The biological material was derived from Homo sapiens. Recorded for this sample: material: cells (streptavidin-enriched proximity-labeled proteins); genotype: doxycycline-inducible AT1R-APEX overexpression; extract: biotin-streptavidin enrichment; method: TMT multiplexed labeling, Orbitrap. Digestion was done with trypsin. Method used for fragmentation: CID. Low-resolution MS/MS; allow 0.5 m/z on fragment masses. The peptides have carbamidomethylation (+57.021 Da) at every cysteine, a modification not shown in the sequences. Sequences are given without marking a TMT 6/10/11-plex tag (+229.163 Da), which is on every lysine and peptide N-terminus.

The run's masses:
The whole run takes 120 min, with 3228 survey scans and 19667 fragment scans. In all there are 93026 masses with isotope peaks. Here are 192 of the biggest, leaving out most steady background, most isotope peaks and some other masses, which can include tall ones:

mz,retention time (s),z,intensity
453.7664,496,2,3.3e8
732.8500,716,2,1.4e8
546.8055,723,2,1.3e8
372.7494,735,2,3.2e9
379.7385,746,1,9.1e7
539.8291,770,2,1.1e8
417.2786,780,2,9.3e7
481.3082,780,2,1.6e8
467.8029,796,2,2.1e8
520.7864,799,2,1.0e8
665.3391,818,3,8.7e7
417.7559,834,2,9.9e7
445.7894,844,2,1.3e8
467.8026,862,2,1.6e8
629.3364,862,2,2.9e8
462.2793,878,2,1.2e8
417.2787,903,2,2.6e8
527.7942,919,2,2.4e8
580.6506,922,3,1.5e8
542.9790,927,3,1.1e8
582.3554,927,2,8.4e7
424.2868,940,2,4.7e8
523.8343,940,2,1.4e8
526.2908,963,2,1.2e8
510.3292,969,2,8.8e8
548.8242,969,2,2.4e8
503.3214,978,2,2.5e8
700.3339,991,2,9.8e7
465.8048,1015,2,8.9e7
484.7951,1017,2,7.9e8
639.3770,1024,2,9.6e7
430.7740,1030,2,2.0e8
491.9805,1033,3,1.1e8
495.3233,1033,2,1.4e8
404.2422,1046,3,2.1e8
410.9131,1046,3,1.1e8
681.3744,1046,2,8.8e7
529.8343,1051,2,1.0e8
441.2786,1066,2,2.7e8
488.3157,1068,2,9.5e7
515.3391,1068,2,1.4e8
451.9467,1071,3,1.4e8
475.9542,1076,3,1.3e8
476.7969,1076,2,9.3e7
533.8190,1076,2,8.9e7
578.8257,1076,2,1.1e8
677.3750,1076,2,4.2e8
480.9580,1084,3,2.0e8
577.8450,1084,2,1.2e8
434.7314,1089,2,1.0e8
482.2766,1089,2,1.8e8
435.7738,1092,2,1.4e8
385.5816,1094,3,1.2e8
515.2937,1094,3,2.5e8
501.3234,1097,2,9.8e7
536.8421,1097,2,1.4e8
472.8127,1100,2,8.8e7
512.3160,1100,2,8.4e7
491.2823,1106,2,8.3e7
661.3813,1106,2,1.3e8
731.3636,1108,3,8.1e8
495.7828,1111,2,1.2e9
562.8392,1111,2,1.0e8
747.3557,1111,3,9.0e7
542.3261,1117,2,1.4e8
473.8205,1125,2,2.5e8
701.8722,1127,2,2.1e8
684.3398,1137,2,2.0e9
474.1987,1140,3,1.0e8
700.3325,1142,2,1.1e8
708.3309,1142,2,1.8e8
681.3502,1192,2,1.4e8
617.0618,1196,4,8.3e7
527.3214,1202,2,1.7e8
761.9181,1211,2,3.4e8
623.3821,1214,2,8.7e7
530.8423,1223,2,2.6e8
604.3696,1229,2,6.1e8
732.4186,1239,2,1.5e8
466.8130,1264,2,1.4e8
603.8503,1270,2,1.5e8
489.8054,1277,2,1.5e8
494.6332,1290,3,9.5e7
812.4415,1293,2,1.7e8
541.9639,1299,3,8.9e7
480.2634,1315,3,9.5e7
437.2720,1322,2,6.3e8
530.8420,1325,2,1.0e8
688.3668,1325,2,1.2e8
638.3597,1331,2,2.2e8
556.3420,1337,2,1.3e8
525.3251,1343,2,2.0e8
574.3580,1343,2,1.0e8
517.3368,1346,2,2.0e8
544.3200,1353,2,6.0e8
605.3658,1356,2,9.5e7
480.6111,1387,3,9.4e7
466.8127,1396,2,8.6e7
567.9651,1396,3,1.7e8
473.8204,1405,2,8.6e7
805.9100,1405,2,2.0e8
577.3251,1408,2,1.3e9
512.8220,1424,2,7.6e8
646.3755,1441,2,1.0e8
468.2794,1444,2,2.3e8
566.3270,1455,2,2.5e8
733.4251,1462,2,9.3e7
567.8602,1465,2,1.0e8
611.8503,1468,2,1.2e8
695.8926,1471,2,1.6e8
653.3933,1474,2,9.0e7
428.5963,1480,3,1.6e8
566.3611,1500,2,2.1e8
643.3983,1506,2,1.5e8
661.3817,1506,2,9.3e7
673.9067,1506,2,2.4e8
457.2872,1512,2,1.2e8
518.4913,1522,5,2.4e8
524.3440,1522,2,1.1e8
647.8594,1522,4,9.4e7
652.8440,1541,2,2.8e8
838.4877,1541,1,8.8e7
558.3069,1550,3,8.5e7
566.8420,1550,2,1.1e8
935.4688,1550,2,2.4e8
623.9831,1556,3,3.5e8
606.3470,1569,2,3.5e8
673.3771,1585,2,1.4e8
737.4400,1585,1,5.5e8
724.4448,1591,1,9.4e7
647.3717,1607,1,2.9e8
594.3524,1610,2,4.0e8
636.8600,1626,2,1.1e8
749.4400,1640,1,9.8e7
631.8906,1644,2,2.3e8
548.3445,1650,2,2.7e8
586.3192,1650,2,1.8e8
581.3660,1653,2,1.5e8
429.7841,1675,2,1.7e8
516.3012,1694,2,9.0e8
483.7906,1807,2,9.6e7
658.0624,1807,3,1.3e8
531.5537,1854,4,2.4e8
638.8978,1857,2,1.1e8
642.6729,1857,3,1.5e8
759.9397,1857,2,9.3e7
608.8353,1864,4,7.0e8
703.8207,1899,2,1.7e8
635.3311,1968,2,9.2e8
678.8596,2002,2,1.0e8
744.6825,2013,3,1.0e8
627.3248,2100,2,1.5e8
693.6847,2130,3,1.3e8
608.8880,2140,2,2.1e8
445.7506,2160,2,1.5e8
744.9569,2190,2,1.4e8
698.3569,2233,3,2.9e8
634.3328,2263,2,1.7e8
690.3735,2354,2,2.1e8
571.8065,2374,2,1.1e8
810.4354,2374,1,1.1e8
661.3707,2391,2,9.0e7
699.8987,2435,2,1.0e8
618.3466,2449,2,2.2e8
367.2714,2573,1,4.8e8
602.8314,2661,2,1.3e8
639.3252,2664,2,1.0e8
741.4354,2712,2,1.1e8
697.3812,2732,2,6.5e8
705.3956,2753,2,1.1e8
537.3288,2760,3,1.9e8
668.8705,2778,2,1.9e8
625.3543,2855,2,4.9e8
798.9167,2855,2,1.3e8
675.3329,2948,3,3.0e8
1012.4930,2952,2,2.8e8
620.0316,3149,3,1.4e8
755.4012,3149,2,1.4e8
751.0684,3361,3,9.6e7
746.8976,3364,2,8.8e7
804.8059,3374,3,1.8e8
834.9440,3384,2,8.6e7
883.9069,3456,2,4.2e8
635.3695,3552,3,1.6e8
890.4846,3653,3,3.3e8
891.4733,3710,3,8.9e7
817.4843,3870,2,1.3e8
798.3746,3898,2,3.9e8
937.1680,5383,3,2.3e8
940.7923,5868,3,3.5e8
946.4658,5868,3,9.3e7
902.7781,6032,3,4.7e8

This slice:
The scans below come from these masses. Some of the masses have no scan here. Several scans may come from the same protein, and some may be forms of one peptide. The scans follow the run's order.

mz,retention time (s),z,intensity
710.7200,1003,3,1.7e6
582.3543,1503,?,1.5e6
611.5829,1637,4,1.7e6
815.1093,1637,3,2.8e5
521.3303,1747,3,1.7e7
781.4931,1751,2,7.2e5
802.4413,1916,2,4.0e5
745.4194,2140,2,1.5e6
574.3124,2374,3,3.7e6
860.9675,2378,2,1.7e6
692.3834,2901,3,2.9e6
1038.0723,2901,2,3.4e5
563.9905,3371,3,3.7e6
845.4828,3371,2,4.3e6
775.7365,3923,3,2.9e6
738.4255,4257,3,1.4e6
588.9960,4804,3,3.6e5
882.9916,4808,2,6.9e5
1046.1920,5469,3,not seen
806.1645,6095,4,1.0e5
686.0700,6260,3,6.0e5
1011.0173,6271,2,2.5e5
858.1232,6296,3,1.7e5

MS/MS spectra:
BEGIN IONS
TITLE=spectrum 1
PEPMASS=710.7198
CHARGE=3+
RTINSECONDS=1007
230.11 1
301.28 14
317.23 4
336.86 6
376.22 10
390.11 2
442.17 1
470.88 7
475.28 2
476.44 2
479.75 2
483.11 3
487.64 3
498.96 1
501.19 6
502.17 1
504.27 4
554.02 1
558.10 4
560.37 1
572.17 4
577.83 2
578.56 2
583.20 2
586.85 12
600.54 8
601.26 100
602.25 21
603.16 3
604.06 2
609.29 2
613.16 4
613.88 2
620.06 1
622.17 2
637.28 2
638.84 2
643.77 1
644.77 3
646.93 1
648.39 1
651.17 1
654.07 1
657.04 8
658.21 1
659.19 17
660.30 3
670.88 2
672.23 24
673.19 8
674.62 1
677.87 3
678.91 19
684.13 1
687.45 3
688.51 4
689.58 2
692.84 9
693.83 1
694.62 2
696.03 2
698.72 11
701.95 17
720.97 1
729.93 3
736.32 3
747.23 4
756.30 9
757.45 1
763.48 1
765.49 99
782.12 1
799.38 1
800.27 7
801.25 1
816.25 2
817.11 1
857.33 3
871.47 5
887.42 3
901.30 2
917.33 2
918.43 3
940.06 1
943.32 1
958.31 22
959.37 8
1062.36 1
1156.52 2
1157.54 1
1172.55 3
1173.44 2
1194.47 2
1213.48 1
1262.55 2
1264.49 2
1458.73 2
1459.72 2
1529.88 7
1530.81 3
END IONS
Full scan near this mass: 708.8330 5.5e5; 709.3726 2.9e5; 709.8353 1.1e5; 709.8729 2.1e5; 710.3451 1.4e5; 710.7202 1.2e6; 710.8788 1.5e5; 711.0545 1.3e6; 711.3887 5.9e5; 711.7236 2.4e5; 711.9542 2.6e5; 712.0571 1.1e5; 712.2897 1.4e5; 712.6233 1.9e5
Identified fragments: {"y1": 376.22, "y2": 504.27, "y3": 601.26, "y3²⁺": 301.28, "y4": 672.23, "y5": 800.27, "y6": 887.42, "y7²⁺": 487.64, "y9": 1172.55, "y9²⁺": 586.85, "y12²⁺": 736.32, "b1": 317.23, "b4": 558.10, "b5": 659.19, "b6": 756.30, "b7": 857.33, "b8": 958.31, "b11²⁺": 622.17, "b13²⁺": 729.93, "b14²⁺": 765.49, "y11-H2O²⁺": 678.91, "b11-H2O²⁺": 613.16, "y3 iso1": 602.25, "b5 iso1": 660.30, "y4 iso1": 673.19, "b6 iso1": 757.45, "y5 iso1": 801.25, "b8 iso1": 959.37, "y9 iso1": 1173.44}
Putative peptide: SPGSTPTTPTSSQAPQK
Certainty: 99%
Other possibilities: none in contention

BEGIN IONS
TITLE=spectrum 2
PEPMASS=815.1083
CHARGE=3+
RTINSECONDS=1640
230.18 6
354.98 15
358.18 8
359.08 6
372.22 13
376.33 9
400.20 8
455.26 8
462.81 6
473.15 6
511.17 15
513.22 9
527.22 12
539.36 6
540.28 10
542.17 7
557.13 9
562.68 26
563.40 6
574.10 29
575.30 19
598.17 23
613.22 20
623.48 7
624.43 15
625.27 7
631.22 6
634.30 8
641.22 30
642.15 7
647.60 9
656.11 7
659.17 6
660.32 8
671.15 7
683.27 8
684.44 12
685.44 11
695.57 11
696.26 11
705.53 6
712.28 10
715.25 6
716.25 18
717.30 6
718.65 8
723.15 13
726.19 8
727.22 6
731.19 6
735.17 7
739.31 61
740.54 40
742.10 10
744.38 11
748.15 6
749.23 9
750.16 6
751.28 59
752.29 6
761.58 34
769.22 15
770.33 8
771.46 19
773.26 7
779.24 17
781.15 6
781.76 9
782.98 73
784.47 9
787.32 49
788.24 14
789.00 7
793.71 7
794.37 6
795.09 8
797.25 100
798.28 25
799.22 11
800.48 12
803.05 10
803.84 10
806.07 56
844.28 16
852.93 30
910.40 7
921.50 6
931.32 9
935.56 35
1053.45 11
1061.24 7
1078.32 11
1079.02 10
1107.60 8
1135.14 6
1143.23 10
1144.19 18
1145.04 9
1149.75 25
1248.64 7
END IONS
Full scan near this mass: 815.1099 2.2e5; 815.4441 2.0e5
Identified fragments: {"y3": 376.33, "y5": 574.10, "y8": 1149.75, "y9": 1248.64, "y10²⁺": 660.32, "y11²⁺": 696.26, "y14²⁺": 852.93, "y15²⁺": 910.40, "y18²⁺": 1079.02, "b3": 511.17, "b4": 624.43, "b5": 739.31, "b7²⁺": 462.81, "b8": 1053.45, "b8²⁺": 527.22, "b9²⁺": 562.68, "b10²⁺": 598.17, "b12²⁺": 683.27, "b14²⁺": 935.56, "b17²⁺": 1078.32, "b18²⁺": 1135.14, "y3-H2O": 358.18, "b4 iso1": 625.27}
Putative peptide: GSHLDQGEAAVAFKPTSNR
Certainty: 99%
Other possibilities: none in contention

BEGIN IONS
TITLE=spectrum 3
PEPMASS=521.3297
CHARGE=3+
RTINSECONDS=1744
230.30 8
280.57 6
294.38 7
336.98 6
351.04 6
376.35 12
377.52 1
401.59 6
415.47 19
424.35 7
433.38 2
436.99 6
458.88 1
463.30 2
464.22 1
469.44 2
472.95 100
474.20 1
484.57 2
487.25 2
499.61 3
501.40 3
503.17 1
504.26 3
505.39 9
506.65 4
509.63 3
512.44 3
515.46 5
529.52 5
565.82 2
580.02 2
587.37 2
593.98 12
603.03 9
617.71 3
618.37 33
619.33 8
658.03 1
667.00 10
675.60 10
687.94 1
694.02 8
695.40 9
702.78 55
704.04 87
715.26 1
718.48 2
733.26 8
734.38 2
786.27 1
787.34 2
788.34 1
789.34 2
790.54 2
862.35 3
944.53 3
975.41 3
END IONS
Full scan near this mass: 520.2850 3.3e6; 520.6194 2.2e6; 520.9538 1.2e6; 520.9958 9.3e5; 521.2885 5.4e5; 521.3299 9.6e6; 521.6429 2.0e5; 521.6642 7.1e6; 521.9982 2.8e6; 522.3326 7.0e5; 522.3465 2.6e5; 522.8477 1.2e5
Identified fragments: {"y1": 376.35, "y2": 505.39, "y3": 618.37, "y4": 733.26, "y5": 862.35, "y6": 975.41, "b1²⁺": 294.38, "b3²⁺": 415.47, "b4": 944.53, "b4²⁺": 472.95, "b5²⁺": 529.52, "b6²⁺": 593.98, "precursor-H2O³⁺": 515.46, "y1 iso1": 377.52, "y3 iso1": 619.33, "y4 iso1": 734.38}
Putative peptide: KIEDLEK
Certainty: 90%
Other possibilities: none in contention

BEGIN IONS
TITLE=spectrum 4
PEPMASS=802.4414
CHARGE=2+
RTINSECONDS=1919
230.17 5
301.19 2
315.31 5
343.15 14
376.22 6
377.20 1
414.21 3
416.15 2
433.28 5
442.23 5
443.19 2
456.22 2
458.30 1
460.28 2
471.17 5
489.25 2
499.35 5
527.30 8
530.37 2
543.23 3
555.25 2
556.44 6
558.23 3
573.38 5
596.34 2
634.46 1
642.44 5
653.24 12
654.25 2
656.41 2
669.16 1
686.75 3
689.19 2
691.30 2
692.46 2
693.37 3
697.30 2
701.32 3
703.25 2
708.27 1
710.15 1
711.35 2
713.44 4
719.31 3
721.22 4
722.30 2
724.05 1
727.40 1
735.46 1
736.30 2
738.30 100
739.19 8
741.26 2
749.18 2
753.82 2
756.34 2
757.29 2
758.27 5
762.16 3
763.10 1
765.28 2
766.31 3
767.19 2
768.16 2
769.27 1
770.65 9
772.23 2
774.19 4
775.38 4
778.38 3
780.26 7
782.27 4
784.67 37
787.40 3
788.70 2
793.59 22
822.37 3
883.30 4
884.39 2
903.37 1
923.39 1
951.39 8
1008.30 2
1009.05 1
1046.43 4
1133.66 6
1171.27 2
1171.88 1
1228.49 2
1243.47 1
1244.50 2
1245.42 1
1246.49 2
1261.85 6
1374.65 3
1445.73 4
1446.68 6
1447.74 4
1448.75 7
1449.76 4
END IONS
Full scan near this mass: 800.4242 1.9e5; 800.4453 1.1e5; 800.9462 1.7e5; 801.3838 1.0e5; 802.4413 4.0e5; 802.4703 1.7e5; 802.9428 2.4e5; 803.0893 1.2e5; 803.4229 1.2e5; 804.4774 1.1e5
Identified fragments: {"y1": 376.22, "y2": 433.28, "y3": 596.34, "y4": 653.24, "y5": 782.27, "y6": 883.30, "y6²⁺": 442.23, "y7": 1046.43, "y8": 1133.66, "b1": 343.15, "b2": 471.17, "b3": 558.23, "b4": 721.22, "b5": 822.37, "b6": 951.39, "b9": 1228.49, "y2-NH3": 416.15, "b4-H2O": 703.25, "a1": 315.31, "a4": 693.37, "precursor-H2O²⁺": 793.59, "y1 iso1": 377.20, "y4 iso1": 654.25, "b4 iso1": 722.30, "y6 iso1": 884.39}
Putative peptide: LQSYTEGYGK
Certainty: 99%
Other possibilities: none in contention

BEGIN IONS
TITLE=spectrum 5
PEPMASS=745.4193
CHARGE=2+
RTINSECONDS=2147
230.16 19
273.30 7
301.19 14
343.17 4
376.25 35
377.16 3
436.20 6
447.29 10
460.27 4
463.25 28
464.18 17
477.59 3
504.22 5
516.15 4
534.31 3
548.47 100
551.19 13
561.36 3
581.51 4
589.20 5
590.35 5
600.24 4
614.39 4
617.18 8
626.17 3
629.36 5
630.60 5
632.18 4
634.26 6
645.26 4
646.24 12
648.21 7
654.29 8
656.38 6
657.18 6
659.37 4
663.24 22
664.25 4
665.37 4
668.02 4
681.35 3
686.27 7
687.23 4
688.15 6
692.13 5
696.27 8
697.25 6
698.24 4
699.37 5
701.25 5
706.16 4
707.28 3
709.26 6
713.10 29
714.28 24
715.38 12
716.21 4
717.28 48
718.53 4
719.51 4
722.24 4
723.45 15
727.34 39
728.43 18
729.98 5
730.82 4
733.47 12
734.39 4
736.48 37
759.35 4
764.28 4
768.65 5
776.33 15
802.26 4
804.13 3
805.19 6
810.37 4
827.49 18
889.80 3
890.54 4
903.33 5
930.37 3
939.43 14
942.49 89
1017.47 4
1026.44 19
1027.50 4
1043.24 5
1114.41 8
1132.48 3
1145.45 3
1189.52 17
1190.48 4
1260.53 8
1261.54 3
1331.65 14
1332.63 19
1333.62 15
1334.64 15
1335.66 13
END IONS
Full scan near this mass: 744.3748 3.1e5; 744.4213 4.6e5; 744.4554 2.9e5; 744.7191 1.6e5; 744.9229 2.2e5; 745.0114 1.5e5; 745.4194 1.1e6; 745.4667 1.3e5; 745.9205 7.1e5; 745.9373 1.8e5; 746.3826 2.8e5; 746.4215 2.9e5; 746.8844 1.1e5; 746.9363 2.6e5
Identified fragments: {"y1": 376.25, "y2": 447.29, "y3": 548.47, "y4": 663.24, "y5": 776.33, "y6": 939.43, "y7": 1026.44, "y8": 1189.52, "b1": 301.19, "b3": 551.19, "b5": 827.49, "b6": 942.49, "b8": 1114.41, "y4-H2O": 645.26, "y4-NH3": 646.24, "y5-NH3": 759.35, "b4-H2O": 696.27, "a2": 436.20, "precursor-H2O²⁺": 736.48, "y1 iso1": 377.16, "y4 iso1": 664.25, "y7 iso1": 1027.50, "y8 iso1": 1190.48}
Putative peptide: AYSYLDTAK
Certainty: 99%
Other possibilities: none in contention

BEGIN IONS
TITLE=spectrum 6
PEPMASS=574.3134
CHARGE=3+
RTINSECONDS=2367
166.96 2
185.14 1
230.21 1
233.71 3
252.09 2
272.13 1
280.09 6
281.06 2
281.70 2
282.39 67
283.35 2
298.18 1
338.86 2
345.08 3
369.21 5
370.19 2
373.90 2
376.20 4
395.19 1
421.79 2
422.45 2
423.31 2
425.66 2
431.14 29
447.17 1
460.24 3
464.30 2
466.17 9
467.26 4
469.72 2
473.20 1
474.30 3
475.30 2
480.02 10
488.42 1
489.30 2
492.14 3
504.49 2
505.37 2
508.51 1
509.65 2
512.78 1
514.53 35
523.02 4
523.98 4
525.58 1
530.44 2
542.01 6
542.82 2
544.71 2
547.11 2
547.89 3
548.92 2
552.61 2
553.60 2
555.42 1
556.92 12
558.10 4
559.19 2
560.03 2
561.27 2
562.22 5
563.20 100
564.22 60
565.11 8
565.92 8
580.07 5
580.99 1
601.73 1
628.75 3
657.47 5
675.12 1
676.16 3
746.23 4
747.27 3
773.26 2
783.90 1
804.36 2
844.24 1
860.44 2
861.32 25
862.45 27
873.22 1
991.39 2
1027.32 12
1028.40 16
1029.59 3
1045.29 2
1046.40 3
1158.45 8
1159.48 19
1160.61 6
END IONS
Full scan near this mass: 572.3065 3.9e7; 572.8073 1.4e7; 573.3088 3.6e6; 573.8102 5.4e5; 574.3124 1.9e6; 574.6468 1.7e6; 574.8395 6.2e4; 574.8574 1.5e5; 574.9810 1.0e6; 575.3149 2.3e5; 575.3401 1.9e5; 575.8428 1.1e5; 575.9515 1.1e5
Identified fragments: {"y3": 369.21, "y4": 466.17, "y4²⁺": 233.71, "y5": 563.20, "y5²⁺": 282.39, "y8": 860.44, "y10": 1046.40, "b2": 474.30, "b3": 561.27, "b5": 746.23, "b6": 861.32, "b7²⁺": 480.02, "b9": 1158.45, "b8-H2O": 1027.32, "y8²⁺ or b6²⁺": 431.14, "b8-H2O²⁺ or y10-H2O²⁺": 514.53, "b8-NH3 or y10-H2O": 1028.40}
Putative peptide: MISNADPSIPPPPR
Certainty: 99%
Other possibilities: none in contention

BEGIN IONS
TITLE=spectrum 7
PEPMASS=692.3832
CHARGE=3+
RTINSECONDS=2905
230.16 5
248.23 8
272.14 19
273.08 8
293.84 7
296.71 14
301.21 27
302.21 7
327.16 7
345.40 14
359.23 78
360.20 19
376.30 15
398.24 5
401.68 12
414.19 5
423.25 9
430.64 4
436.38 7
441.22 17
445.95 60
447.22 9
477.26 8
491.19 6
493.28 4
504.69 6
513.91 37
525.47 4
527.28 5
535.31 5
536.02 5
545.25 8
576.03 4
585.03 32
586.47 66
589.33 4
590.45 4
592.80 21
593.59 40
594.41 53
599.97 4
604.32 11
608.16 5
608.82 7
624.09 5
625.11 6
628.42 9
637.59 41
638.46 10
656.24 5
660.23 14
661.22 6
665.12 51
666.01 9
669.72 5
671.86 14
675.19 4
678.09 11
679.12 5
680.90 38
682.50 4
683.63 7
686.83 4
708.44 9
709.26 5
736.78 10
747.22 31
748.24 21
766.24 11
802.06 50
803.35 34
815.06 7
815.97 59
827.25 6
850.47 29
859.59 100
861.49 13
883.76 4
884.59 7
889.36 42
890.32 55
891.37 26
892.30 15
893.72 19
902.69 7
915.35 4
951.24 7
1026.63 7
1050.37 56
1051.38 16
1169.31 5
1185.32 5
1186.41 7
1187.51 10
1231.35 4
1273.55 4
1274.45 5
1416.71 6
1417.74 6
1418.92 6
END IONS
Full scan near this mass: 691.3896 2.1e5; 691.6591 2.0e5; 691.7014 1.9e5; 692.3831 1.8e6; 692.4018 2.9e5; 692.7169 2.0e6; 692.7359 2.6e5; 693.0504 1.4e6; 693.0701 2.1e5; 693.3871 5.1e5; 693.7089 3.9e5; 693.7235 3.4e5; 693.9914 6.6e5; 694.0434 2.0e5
Identified fragments: {"y2": 272.14, "y3": 359.23, "y4": 445.95, "y6": 660.23, "y7": 747.22, "y11": 1186.41, "y11²⁺": 593.59, "y12": 1273.55, "y12²⁺": 637.59, "b1": 301.21, "b2": 398.24, "b4²⁺": 296.71, "b5²⁺": 345.40, "b6²⁺": 401.68, "b7": 889.36, "b11²⁺": 665.12, "b12²⁺": 708.44, "b13²⁺": 766.24, "y5-H2O": 527.28, "y12-H2O²⁺": 628.42, "b3-H2O": 477.26, "a7": 861.49, "y3 iso1": 360.20, "y6 iso1": 661.22}
Putative peptide: APPPPISPTQLSDVSSPR
Certainty: 99%
Other possibilities: none in contention

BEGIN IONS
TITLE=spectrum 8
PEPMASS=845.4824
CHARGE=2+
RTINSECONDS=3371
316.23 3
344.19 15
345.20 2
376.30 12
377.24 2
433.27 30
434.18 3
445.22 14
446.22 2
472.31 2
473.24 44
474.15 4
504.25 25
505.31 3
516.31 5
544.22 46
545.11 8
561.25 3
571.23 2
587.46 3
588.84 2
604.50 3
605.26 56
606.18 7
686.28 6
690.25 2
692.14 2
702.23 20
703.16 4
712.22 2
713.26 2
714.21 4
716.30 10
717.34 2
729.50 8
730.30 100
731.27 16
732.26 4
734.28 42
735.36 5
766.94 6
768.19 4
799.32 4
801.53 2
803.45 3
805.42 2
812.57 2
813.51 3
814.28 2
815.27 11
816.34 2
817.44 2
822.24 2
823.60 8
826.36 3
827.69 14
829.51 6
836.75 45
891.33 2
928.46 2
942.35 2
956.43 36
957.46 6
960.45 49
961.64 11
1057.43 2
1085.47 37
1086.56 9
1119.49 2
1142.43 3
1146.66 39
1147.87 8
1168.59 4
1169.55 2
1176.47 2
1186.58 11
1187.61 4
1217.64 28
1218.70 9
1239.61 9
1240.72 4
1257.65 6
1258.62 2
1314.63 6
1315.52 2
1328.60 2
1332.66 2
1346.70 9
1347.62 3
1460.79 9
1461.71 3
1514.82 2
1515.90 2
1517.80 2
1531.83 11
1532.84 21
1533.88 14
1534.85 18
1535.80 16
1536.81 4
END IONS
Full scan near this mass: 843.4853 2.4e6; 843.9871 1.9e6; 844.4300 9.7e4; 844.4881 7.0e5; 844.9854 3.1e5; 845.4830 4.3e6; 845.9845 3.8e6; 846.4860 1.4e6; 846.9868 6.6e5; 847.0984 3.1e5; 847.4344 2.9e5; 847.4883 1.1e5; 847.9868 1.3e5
Identified fragments: {"y1": 376.30, "y2": 433.27, "y3": 504.25, "y4": 605.26, "y5": 734.28, "y7": 960.45, "y8": 1146.66, "y9": 1217.64, "y10": 1346.70, "b1": 344.19, "b2": 473.24, "b3": 544.22, "b4": 730.30, "b6": 956.43, "b7": 1085.47, "b8": 1186.58, "b9": 1257.65, "b10": 1314.63, "y5-H2O": 716.30, "y6-H2O": 829.51, "y10-H2O": 1328.60, "b4-NH3": 713.26, "b5-NH3": 826.36, "b8-H2O": 1168.59, "b9-H2O": 1239.61, "a1": 316.23, "a2": 445.22, "a3": 516.31, "a4": 702.23, "precursor-H2O²⁺": 836.75, "y1 iso1": 377.24, "y2 iso1": 434.18, "b2 iso1": 474.15, "y3 iso1": 505.31, "b3 iso1": 545.11, "y4 iso1": 606.18, "b4 iso1": 731.27, "y5 iso1": 735.36, "b6 iso1": 957.46, "y7 iso1": 961.64, "b7 iso1": 1086.56, "b8 iso1": 1187.61, "y9 iso1": 1218.70, "b9 iso1": 1258.62, "b10 iso1": 1315.52, "y10 iso1": 1347.62}
Putative peptide: NEAWILETAGK
Certainty: 99%
Other possibilities: none in contention

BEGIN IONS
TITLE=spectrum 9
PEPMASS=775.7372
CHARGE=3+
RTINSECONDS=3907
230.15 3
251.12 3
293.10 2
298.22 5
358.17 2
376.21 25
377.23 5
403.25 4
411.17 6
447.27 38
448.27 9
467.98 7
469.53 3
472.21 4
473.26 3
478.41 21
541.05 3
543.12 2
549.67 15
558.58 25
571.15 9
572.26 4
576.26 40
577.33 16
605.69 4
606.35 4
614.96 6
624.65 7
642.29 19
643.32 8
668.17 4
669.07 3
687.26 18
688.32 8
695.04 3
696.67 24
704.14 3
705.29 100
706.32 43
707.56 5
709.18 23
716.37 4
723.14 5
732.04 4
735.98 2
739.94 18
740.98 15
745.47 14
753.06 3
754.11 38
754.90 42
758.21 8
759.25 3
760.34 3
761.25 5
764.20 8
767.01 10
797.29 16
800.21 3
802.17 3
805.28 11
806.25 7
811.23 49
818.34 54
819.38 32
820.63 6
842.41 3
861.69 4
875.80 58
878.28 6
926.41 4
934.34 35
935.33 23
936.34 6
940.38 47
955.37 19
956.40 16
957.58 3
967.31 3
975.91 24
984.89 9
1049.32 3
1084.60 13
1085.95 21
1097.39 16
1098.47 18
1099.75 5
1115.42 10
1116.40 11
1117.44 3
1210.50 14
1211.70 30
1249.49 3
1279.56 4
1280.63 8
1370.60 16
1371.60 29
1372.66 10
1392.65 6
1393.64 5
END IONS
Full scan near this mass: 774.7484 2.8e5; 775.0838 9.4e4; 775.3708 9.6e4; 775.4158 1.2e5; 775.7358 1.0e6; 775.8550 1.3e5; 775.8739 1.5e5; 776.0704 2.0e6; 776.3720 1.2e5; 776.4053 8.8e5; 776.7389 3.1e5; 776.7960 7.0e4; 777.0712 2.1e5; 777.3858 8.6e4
Identified fragments: {"y1": 376.21, "y2": 447.27, "y3": 576.26, "y4": 705.29, "y5": 818.34, "y6": 955.37, "y6²⁺": 478.41, "y7": 1115.42, "y7²⁺": 558.58, "y8²⁺": 614.96, "y9²⁺": 696.67, "y11²⁺": 842.41, "y14²⁺": 984.89, "b2": 472.21, "b3": 571.15, "b4": 642.29, "b5": 805.28, "b6": 934.34, "b7": 1097.39, "b8": 1210.50, "b9": 1370.60, "b10²⁺": 754.11, "b11²⁺": 811.23, "b12²⁺": 875.80, "b13²⁺": 940.38, "y7-NH3": 1098.47, "b10-H2O²⁺": 745.47, "y4-H2O or y9-H2O²⁺": 687.26, "y1 iso1": 377.23, "y2 iso1": 448.27, "b3 iso1": 572.26, "y3 iso1": 577.33, "b4 iso1": 643.32, "y4 iso1": 706.32, "b5 iso1": 806.25, "y5 iso1": 819.38, "b6 iso1": 935.33}
Putative peptide: QNVAYEYLCHLEEAK
Certainty: 99%
Other possibilities: none in contention

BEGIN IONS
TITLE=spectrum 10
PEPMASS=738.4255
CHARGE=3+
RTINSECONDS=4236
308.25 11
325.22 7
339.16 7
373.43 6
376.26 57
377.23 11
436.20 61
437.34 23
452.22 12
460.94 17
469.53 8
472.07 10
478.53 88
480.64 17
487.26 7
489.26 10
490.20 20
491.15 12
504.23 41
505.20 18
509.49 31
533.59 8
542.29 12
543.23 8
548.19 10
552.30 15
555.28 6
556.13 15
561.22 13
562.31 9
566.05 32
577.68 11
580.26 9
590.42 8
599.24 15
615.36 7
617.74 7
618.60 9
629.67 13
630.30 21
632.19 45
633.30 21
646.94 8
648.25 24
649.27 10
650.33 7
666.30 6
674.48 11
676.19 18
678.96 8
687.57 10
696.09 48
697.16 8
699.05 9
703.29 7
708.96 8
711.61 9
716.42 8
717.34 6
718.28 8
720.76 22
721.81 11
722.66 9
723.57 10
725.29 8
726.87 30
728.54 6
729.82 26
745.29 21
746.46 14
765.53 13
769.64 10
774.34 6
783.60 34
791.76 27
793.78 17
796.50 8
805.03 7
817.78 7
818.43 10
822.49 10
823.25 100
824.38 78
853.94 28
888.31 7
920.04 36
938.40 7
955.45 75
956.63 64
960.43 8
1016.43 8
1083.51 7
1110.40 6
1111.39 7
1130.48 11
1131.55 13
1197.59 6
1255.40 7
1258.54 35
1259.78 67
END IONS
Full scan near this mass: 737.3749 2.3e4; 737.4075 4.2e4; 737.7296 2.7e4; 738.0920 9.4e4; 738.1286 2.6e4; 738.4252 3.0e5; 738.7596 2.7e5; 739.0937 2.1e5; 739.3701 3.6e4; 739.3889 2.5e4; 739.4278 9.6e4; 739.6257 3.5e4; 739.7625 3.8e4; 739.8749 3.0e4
Identified fragments: {"y1": 376.26, "y2": 504.23, "y3": 632.19, "y4": 745.29, "y6": 955.45, "y7": 1083.51, "y7²⁺": 542.29, "y8²⁺": 599.24, "y10²⁺": 696.09, "y11²⁺": 769.64, "b4": 676.19, "b5": 823.25, "b7²⁺": 509.49, "b8": 1130.48, "b8²⁺": 566.05, "b9": 1258.54, "b9²⁺": 629.67, "b12²⁺": 791.76, "y2-NH3": 487.26, "y6-NH3": 938.40, "a4": 648.25, "y1 iso1": 377.23, "y2 iso1": 505.20, "y3 iso1": 633.30}
Putative peptide: STEEFPPLQPILQQK
Certainty: 99%
Other possibilities: none in contention

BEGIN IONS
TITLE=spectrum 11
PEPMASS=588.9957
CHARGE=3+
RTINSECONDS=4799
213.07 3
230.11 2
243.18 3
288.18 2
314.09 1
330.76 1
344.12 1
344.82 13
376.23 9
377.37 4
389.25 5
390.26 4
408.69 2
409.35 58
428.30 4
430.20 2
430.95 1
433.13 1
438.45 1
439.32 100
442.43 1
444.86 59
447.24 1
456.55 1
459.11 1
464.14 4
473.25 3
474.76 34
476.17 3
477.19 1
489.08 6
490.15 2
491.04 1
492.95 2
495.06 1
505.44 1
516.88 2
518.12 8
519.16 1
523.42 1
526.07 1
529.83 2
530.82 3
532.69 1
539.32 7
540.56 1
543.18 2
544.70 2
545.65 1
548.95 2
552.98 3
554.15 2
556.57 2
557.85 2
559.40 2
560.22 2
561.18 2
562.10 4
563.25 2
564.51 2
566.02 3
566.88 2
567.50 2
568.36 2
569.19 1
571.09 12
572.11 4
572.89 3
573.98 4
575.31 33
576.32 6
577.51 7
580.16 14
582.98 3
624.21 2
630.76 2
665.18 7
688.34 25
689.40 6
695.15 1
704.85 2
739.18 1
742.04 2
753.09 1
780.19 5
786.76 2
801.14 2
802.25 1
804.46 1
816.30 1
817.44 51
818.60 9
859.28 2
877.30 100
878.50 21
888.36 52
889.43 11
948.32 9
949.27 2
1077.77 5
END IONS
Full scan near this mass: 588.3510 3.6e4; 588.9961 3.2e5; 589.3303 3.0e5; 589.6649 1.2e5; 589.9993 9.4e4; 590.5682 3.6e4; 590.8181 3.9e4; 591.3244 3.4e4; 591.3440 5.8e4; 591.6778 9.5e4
Identified fragments: {"y3": 389.25, "y4": 518.12, "y5": 665.18, "y6": 780.19, "y7": 877.30, "y7²⁺": 439.32, "y8": 948.32, "y8²⁺": 474.76, "y9²⁺": 539.32, "b2": 428.30, "b3": 575.31, "b4": 688.34, "b4²⁺": 344.82, "b5": 817.44, "b5²⁺": 409.35, "b6": 888.36, "b6²⁺": 444.86, "y4 iso1": 519.16, "b3 iso1": 576.32, "b4 iso1": 689.40, "b5 iso1": 818.60, "b6 iso1": 889.43, "y8 iso1": 949.27}
Putative peptide: VVFIEAPDFETLR
Certainty: 99%
Other possibilities: none in contention

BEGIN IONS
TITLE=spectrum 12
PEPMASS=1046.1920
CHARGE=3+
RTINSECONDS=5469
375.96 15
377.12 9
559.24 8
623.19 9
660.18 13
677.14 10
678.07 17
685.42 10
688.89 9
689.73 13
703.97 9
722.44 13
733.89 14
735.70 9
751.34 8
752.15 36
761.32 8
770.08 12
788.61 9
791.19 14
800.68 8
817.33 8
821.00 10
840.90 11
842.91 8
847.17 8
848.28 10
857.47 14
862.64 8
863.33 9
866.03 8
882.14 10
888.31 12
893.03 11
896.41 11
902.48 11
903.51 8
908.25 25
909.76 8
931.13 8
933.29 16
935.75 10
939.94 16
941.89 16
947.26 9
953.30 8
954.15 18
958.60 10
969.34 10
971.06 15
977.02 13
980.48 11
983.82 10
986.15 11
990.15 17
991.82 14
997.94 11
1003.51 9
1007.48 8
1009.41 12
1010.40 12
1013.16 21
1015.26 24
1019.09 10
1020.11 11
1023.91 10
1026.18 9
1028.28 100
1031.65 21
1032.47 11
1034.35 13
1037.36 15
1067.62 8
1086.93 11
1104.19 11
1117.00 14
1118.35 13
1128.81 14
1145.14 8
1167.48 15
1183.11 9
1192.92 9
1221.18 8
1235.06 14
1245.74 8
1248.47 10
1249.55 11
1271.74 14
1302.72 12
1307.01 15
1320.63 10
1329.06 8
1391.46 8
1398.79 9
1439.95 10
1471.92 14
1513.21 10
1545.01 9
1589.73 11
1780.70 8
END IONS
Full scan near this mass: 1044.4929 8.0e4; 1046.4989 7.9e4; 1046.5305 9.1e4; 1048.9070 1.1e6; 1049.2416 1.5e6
Identified fragments: {"y12²⁺": 817.33, "y17²⁺": 1118.35, "y18²⁺": 1167.48, "b11²⁺": 752.15, "b12²⁺": 821.00, "b14²⁺": 908.25, "b16²⁺": 1009.41}
Putative peptide: NMVDLVNTHHLHSSSDDEDDRLK via the M+1 peak
Certainty: 98%
Other possibilities: none in contention

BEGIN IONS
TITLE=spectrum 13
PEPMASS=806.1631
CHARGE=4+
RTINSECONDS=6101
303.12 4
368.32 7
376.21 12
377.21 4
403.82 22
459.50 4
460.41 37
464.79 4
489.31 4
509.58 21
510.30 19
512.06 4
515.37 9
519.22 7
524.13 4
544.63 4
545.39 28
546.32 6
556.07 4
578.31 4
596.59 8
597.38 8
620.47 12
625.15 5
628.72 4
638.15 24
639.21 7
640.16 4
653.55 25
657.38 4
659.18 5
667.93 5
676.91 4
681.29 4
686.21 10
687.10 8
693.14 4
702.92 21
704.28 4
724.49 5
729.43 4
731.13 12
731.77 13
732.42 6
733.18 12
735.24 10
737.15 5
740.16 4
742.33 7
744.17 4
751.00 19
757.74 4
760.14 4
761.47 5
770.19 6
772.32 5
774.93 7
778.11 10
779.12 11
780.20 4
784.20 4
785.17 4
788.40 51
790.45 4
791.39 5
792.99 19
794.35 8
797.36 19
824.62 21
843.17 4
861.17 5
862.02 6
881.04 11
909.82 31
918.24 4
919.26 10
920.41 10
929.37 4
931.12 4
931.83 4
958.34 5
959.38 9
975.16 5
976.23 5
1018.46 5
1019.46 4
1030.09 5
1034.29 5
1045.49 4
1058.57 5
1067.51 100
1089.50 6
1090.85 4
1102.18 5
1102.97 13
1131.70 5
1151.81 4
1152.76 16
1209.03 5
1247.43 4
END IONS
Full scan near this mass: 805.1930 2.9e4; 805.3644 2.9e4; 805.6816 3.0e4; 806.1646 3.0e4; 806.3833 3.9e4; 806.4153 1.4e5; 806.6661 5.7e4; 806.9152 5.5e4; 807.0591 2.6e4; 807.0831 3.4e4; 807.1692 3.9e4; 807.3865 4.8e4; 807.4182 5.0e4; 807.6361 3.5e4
Identified fragments: {"y2": 303.12, "y4": 519.22, "y6": 733.18, "y7": 861.17, "y8": 918.24, "y15²⁺": 794.35, "y20²⁺": 1067.51, "y21²⁺": 1102.97, "b2": 524.13, "b3": 638.15, "b4": 735.24, "b5²⁺": 403.82, "b6": 919.26, "b8": 1089.50, "b8²⁺": 545.39, "b20²⁺": 1152.76, "b5-H2O": 788.40, "b3 iso1": 639.21}
Putative peptide: YMNPAIVAPDAFDIIDLSAGGQLTTDQR
Certainty: 99%
Other possibilities: none in contention

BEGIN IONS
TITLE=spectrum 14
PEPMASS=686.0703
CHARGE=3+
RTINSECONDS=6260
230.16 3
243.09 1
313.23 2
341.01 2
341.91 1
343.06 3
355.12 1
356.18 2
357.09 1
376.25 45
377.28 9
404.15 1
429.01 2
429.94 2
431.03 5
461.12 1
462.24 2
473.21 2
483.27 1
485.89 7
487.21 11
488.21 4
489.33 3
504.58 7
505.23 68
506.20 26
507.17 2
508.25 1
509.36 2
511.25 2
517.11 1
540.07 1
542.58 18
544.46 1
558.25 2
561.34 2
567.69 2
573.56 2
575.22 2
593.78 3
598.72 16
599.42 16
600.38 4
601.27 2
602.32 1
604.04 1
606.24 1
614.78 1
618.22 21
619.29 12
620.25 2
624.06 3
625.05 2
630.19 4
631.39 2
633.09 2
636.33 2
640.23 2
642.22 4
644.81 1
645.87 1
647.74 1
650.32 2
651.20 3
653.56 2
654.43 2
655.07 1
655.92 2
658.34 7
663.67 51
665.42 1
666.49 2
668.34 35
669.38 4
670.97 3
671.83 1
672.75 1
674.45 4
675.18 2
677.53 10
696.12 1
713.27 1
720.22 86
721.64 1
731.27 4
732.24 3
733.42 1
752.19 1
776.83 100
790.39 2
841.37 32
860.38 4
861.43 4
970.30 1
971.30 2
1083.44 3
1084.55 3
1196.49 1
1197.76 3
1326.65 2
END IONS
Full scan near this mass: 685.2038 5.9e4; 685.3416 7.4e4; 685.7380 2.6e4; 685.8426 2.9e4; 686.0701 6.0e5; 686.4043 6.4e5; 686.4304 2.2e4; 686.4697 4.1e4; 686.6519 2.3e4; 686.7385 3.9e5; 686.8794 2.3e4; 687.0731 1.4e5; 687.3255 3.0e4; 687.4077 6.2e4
Identified fragments: {"y1": 376.25, "y5": 860.38, "b1": 343.06, "b6²⁺": 485.89, "b7": 1083.44, "b7²⁺": 542.58, "b8²⁺": 598.72, "b11²⁺": 776.83, "y8-H2O": 1197.76, "y6²⁺ or y2-NH3": 487.21, "b10²⁺ or y10-H2O²⁺": 720.22, "b5 or b12²⁺": 841.37, "y1 iso1": 377.28, "b7 iso1": 1084.55}
Putative peptide: IQ[Deamidated]QLQEILQDLQK
Certainty: 30%
Other possibilities: IQQ[Deamidated]LQEILQDLQK (confidence 30%); IQQLQ[Deamidated]EILQDLQK (confidence 20%); IQQLQEILQDLQ[Deamidated]K (confidence 5%)
Positional isomers that this scan does not fully resolve.

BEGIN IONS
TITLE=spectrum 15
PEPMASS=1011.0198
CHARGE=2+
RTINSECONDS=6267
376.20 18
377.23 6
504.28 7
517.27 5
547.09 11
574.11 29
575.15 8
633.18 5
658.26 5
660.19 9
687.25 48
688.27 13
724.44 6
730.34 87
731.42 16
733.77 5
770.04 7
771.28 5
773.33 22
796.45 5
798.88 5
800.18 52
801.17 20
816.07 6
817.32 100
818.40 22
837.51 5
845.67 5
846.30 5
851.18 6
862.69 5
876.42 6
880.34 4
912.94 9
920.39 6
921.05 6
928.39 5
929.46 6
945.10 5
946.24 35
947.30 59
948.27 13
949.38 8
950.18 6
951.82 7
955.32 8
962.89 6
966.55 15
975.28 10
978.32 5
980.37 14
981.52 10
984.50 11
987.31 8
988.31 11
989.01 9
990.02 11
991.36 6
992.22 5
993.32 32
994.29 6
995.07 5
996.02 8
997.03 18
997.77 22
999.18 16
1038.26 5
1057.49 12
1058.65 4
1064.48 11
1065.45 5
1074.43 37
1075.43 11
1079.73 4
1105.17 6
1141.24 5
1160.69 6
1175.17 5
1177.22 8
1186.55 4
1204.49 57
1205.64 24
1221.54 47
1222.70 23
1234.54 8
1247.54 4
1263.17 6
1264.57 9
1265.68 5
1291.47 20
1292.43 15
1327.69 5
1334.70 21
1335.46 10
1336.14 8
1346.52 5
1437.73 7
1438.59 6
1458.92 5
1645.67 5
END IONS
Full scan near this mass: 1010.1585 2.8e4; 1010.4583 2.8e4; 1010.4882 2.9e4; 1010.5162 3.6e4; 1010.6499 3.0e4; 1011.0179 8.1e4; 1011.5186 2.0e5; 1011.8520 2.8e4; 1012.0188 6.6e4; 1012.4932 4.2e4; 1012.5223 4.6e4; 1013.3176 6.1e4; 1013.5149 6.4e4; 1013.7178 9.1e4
Identified fragments: no ion series assigned
Putative peptide: no reliable match

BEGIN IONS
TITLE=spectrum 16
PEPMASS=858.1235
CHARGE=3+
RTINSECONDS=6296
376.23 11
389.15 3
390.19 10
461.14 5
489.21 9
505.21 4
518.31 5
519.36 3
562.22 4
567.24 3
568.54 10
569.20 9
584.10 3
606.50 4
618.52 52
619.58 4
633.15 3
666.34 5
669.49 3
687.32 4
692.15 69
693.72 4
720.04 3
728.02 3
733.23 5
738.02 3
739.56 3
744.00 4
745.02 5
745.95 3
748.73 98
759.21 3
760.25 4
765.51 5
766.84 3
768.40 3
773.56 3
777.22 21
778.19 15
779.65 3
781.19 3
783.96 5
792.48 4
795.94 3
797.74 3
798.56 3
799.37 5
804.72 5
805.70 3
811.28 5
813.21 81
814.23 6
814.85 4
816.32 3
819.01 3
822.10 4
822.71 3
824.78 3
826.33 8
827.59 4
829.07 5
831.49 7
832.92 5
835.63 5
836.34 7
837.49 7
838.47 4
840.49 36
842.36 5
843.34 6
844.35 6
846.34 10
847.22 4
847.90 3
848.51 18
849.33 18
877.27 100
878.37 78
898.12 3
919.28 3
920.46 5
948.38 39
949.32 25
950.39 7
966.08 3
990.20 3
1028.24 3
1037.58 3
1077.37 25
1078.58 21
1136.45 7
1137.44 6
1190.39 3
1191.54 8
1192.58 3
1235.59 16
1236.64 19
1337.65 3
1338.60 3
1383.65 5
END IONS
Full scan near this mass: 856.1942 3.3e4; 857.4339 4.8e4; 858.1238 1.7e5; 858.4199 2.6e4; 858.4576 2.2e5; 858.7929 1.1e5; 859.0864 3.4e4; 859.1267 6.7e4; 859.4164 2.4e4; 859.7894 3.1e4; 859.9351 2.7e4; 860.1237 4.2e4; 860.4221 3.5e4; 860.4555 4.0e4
Compared with scan 11, the neutral mass is about 807.38 Da heavier. Recurring here: scan 11's y3, y7 and y8. Shifted by that mass, divided by the ion's charge: scan 11's b2 to 1235.59 (b9 here), b4²⁺ to 748.73 (b11²⁺ here), b5²⁺ to 813.21 (b12²⁺ here), b6²⁺ to 848.51 (b13²⁺ here).
Identified fragments: {"y3": 389.15, "y7": 877.27, "y8": 948.38, "y9": 1077.37, "y13²⁺": 768.40, "b5": 777.22, "b8": 1136.45, "b9": 1235.59, "b10²⁺": 692.15, "b11²⁺": 748.73, "b12²⁺": 813.21, "b13²⁺": 848.51, "a6": 846.34, "y8 iso1": 949.32, "b8 iso1": 1137.44}
Putative peptide: TAEFVPYVVFIEAPDFETLR
Certainty: 99%
Other possibilities: none in contention

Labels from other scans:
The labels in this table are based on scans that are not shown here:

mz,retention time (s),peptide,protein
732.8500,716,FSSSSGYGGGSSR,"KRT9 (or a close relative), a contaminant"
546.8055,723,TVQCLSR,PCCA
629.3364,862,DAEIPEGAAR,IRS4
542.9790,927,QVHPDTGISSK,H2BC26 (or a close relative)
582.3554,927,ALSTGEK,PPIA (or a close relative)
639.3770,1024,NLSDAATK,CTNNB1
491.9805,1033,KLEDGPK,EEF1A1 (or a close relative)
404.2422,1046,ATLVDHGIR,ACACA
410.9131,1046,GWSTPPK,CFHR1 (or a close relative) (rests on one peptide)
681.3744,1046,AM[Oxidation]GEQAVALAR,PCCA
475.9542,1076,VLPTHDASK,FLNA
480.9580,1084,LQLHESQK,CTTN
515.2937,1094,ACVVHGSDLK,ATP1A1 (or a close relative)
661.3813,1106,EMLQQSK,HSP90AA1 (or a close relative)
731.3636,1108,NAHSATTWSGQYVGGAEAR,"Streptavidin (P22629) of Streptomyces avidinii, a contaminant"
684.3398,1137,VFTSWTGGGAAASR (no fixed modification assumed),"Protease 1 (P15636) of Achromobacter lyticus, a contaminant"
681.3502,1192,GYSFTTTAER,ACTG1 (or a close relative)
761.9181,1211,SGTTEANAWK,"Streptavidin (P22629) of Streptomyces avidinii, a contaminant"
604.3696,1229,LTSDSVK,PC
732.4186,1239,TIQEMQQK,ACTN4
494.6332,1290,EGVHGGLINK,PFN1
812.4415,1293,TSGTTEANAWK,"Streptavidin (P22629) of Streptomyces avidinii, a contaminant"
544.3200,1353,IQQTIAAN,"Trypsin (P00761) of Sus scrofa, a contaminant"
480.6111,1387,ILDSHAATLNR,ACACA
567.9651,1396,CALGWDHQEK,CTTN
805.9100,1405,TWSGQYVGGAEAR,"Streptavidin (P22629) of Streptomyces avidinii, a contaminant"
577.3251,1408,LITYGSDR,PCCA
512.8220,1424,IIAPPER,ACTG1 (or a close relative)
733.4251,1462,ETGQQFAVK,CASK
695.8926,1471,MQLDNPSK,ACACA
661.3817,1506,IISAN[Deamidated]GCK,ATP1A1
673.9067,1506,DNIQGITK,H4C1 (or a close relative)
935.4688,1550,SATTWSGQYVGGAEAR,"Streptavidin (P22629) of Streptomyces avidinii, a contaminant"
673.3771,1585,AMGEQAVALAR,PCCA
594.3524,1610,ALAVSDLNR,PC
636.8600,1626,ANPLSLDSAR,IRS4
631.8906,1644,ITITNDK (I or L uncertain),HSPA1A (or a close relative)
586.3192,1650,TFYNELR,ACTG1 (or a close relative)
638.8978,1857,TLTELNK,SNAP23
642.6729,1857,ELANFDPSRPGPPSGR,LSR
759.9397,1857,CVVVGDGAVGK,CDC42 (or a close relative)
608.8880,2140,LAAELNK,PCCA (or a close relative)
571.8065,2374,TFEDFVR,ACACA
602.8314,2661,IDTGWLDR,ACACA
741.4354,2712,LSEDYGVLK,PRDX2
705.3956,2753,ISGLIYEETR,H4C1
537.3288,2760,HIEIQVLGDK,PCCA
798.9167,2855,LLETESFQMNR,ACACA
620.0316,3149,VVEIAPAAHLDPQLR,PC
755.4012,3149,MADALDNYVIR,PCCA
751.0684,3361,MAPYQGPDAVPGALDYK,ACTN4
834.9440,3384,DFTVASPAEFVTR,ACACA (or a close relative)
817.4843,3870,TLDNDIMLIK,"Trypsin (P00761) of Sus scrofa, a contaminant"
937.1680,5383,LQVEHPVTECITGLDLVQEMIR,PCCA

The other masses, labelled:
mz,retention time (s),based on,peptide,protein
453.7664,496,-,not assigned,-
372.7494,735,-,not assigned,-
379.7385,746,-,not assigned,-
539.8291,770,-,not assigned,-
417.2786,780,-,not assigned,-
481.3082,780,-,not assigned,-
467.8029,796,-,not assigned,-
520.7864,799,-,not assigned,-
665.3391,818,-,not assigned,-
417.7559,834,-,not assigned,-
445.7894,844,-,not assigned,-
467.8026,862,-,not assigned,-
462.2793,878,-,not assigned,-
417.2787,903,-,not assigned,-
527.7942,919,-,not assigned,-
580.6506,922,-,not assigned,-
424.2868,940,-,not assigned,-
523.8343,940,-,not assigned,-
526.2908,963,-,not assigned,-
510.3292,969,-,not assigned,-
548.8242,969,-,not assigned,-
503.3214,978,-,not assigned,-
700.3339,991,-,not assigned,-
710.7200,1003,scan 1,SPGSTPTTPTSSQAPQK,NUP214
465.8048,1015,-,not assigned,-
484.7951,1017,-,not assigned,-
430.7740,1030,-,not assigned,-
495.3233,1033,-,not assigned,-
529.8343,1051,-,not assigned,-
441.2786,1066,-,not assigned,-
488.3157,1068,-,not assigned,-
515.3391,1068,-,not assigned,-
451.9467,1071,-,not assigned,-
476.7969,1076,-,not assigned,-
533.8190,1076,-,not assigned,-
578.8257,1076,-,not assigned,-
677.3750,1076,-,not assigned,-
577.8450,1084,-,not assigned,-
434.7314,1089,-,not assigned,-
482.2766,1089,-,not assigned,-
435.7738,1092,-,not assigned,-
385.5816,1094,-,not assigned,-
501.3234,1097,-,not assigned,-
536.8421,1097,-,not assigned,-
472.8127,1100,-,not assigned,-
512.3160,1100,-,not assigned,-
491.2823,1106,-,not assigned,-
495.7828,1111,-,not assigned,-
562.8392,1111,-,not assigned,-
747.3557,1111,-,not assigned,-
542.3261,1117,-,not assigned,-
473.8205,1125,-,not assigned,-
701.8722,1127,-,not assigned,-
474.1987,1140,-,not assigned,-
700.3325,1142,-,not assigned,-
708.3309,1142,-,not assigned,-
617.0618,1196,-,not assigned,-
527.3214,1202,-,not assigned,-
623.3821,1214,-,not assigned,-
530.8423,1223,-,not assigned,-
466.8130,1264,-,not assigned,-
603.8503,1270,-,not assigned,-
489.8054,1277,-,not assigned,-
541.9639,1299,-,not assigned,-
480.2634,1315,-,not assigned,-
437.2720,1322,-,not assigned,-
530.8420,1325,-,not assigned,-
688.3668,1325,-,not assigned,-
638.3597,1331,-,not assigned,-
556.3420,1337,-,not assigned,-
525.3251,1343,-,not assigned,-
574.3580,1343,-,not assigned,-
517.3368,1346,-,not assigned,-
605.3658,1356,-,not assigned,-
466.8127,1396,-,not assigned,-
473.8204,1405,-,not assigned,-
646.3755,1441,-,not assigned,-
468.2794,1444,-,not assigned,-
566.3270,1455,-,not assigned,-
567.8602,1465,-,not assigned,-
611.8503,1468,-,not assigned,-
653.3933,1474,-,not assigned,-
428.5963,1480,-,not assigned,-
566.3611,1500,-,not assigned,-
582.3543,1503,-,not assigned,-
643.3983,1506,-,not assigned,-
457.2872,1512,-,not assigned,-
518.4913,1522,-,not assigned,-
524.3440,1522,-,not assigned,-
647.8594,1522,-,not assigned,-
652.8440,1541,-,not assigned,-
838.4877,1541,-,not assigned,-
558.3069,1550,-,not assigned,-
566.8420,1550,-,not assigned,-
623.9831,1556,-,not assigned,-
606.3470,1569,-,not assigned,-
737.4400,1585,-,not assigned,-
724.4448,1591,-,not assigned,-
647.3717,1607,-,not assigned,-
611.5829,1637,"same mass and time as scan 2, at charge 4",GSHLDQGEAAVAFKPTSNR,EPS8
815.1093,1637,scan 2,GSHLDQGEAAVAFKPTSNR,EPS8
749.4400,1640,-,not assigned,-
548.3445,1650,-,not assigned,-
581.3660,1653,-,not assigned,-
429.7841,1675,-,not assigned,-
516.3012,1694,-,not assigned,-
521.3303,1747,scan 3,KIEDLEK,-
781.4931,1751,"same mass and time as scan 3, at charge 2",KIEDLEK,-
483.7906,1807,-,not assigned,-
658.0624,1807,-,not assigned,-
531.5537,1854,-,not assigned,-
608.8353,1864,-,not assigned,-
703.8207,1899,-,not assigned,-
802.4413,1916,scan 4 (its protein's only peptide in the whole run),LQSYTEGYGK,SLC38A9 (rests on one peptide)
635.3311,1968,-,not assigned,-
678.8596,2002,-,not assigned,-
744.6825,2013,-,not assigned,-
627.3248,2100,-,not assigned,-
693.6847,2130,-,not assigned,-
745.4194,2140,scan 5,AYSYLDTAK,SCRN3
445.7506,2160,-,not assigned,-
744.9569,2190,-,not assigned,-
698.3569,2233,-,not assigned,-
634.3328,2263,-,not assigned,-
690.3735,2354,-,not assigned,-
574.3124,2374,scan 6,MISNADPSIPPPPR,EPS8
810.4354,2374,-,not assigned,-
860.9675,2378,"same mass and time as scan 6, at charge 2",MISNADPSIPPPPR,EPS8
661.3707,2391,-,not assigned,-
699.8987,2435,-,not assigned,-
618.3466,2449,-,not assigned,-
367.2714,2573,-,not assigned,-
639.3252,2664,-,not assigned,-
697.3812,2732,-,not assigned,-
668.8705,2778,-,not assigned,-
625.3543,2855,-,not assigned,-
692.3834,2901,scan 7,APPPPISPTQLSDVSSPR,RAI14
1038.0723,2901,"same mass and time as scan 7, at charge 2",APPPPISPTQLSDVSSPR,RAI14
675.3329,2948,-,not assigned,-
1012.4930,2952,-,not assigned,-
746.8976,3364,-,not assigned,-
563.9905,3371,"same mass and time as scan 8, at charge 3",NEAWILETAGK,SCRN3
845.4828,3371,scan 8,NEAWILETAGK,SCRN3
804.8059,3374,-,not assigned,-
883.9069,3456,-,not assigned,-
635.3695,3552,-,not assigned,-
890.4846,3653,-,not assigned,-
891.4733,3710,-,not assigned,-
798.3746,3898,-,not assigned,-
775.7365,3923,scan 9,QNVAYEYLCHLEEAK,IQGAP1
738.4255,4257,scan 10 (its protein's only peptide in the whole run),STEEFPPLQPILQQK,ITGA4 (rests on one peptide)
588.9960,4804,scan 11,VVFIEAPDFETLR,MPP2
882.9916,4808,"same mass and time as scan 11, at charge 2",VVFIEAPDFETLR,MPP2
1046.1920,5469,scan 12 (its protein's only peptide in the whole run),NMVDLVNTHHLHSSSDDEDDRLK via the M+1 peak,PPP6R1 (rests on one peptide)
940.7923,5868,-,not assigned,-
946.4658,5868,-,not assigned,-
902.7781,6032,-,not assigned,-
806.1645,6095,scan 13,YMNPAIVAPDAFDIIDLSAGGQLTTDQR,IQGAP1
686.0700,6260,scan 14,IQ[Deamidated]QLQEILQDLQK (site uncertain),RAI14
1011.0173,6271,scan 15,not assigned,-
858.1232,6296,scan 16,TAEFVPYVVFIEAPDFETLR,MPP2

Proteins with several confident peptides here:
- Scans 2 and 6: 2 peptides of Epidermal growth factor receptor kinase substrate 8 (EPS8, Q12929). These scans cover residues 201-214 and 501-519 of its 822 residues.
- Scans 5 and 8: 2 peptides of Secernin-3 (SCRN3, Q0VDG4). These scans cover residues 162-172 and 224-232 of its 424 residues.
- Scans 7 and 14: 2 peptides of Ankycorbin (RAI14, Q9P0K7). These scans cover residues 275-292 and 431-443 of its 980 residues.
- Scans 9 and 13: 2 peptides of Ras GTPase-activating-like protein IQGAP1 (IQGAP1, P46940). These scans cover residues 37-51 and 1195-1222 of its 1657 residues.
- Scans 11 and 16: 2 peptides of MAGUK p55 subfamily member 2 (MPP2, Q14168). These scans cover residues 482-501 of its 576 residues.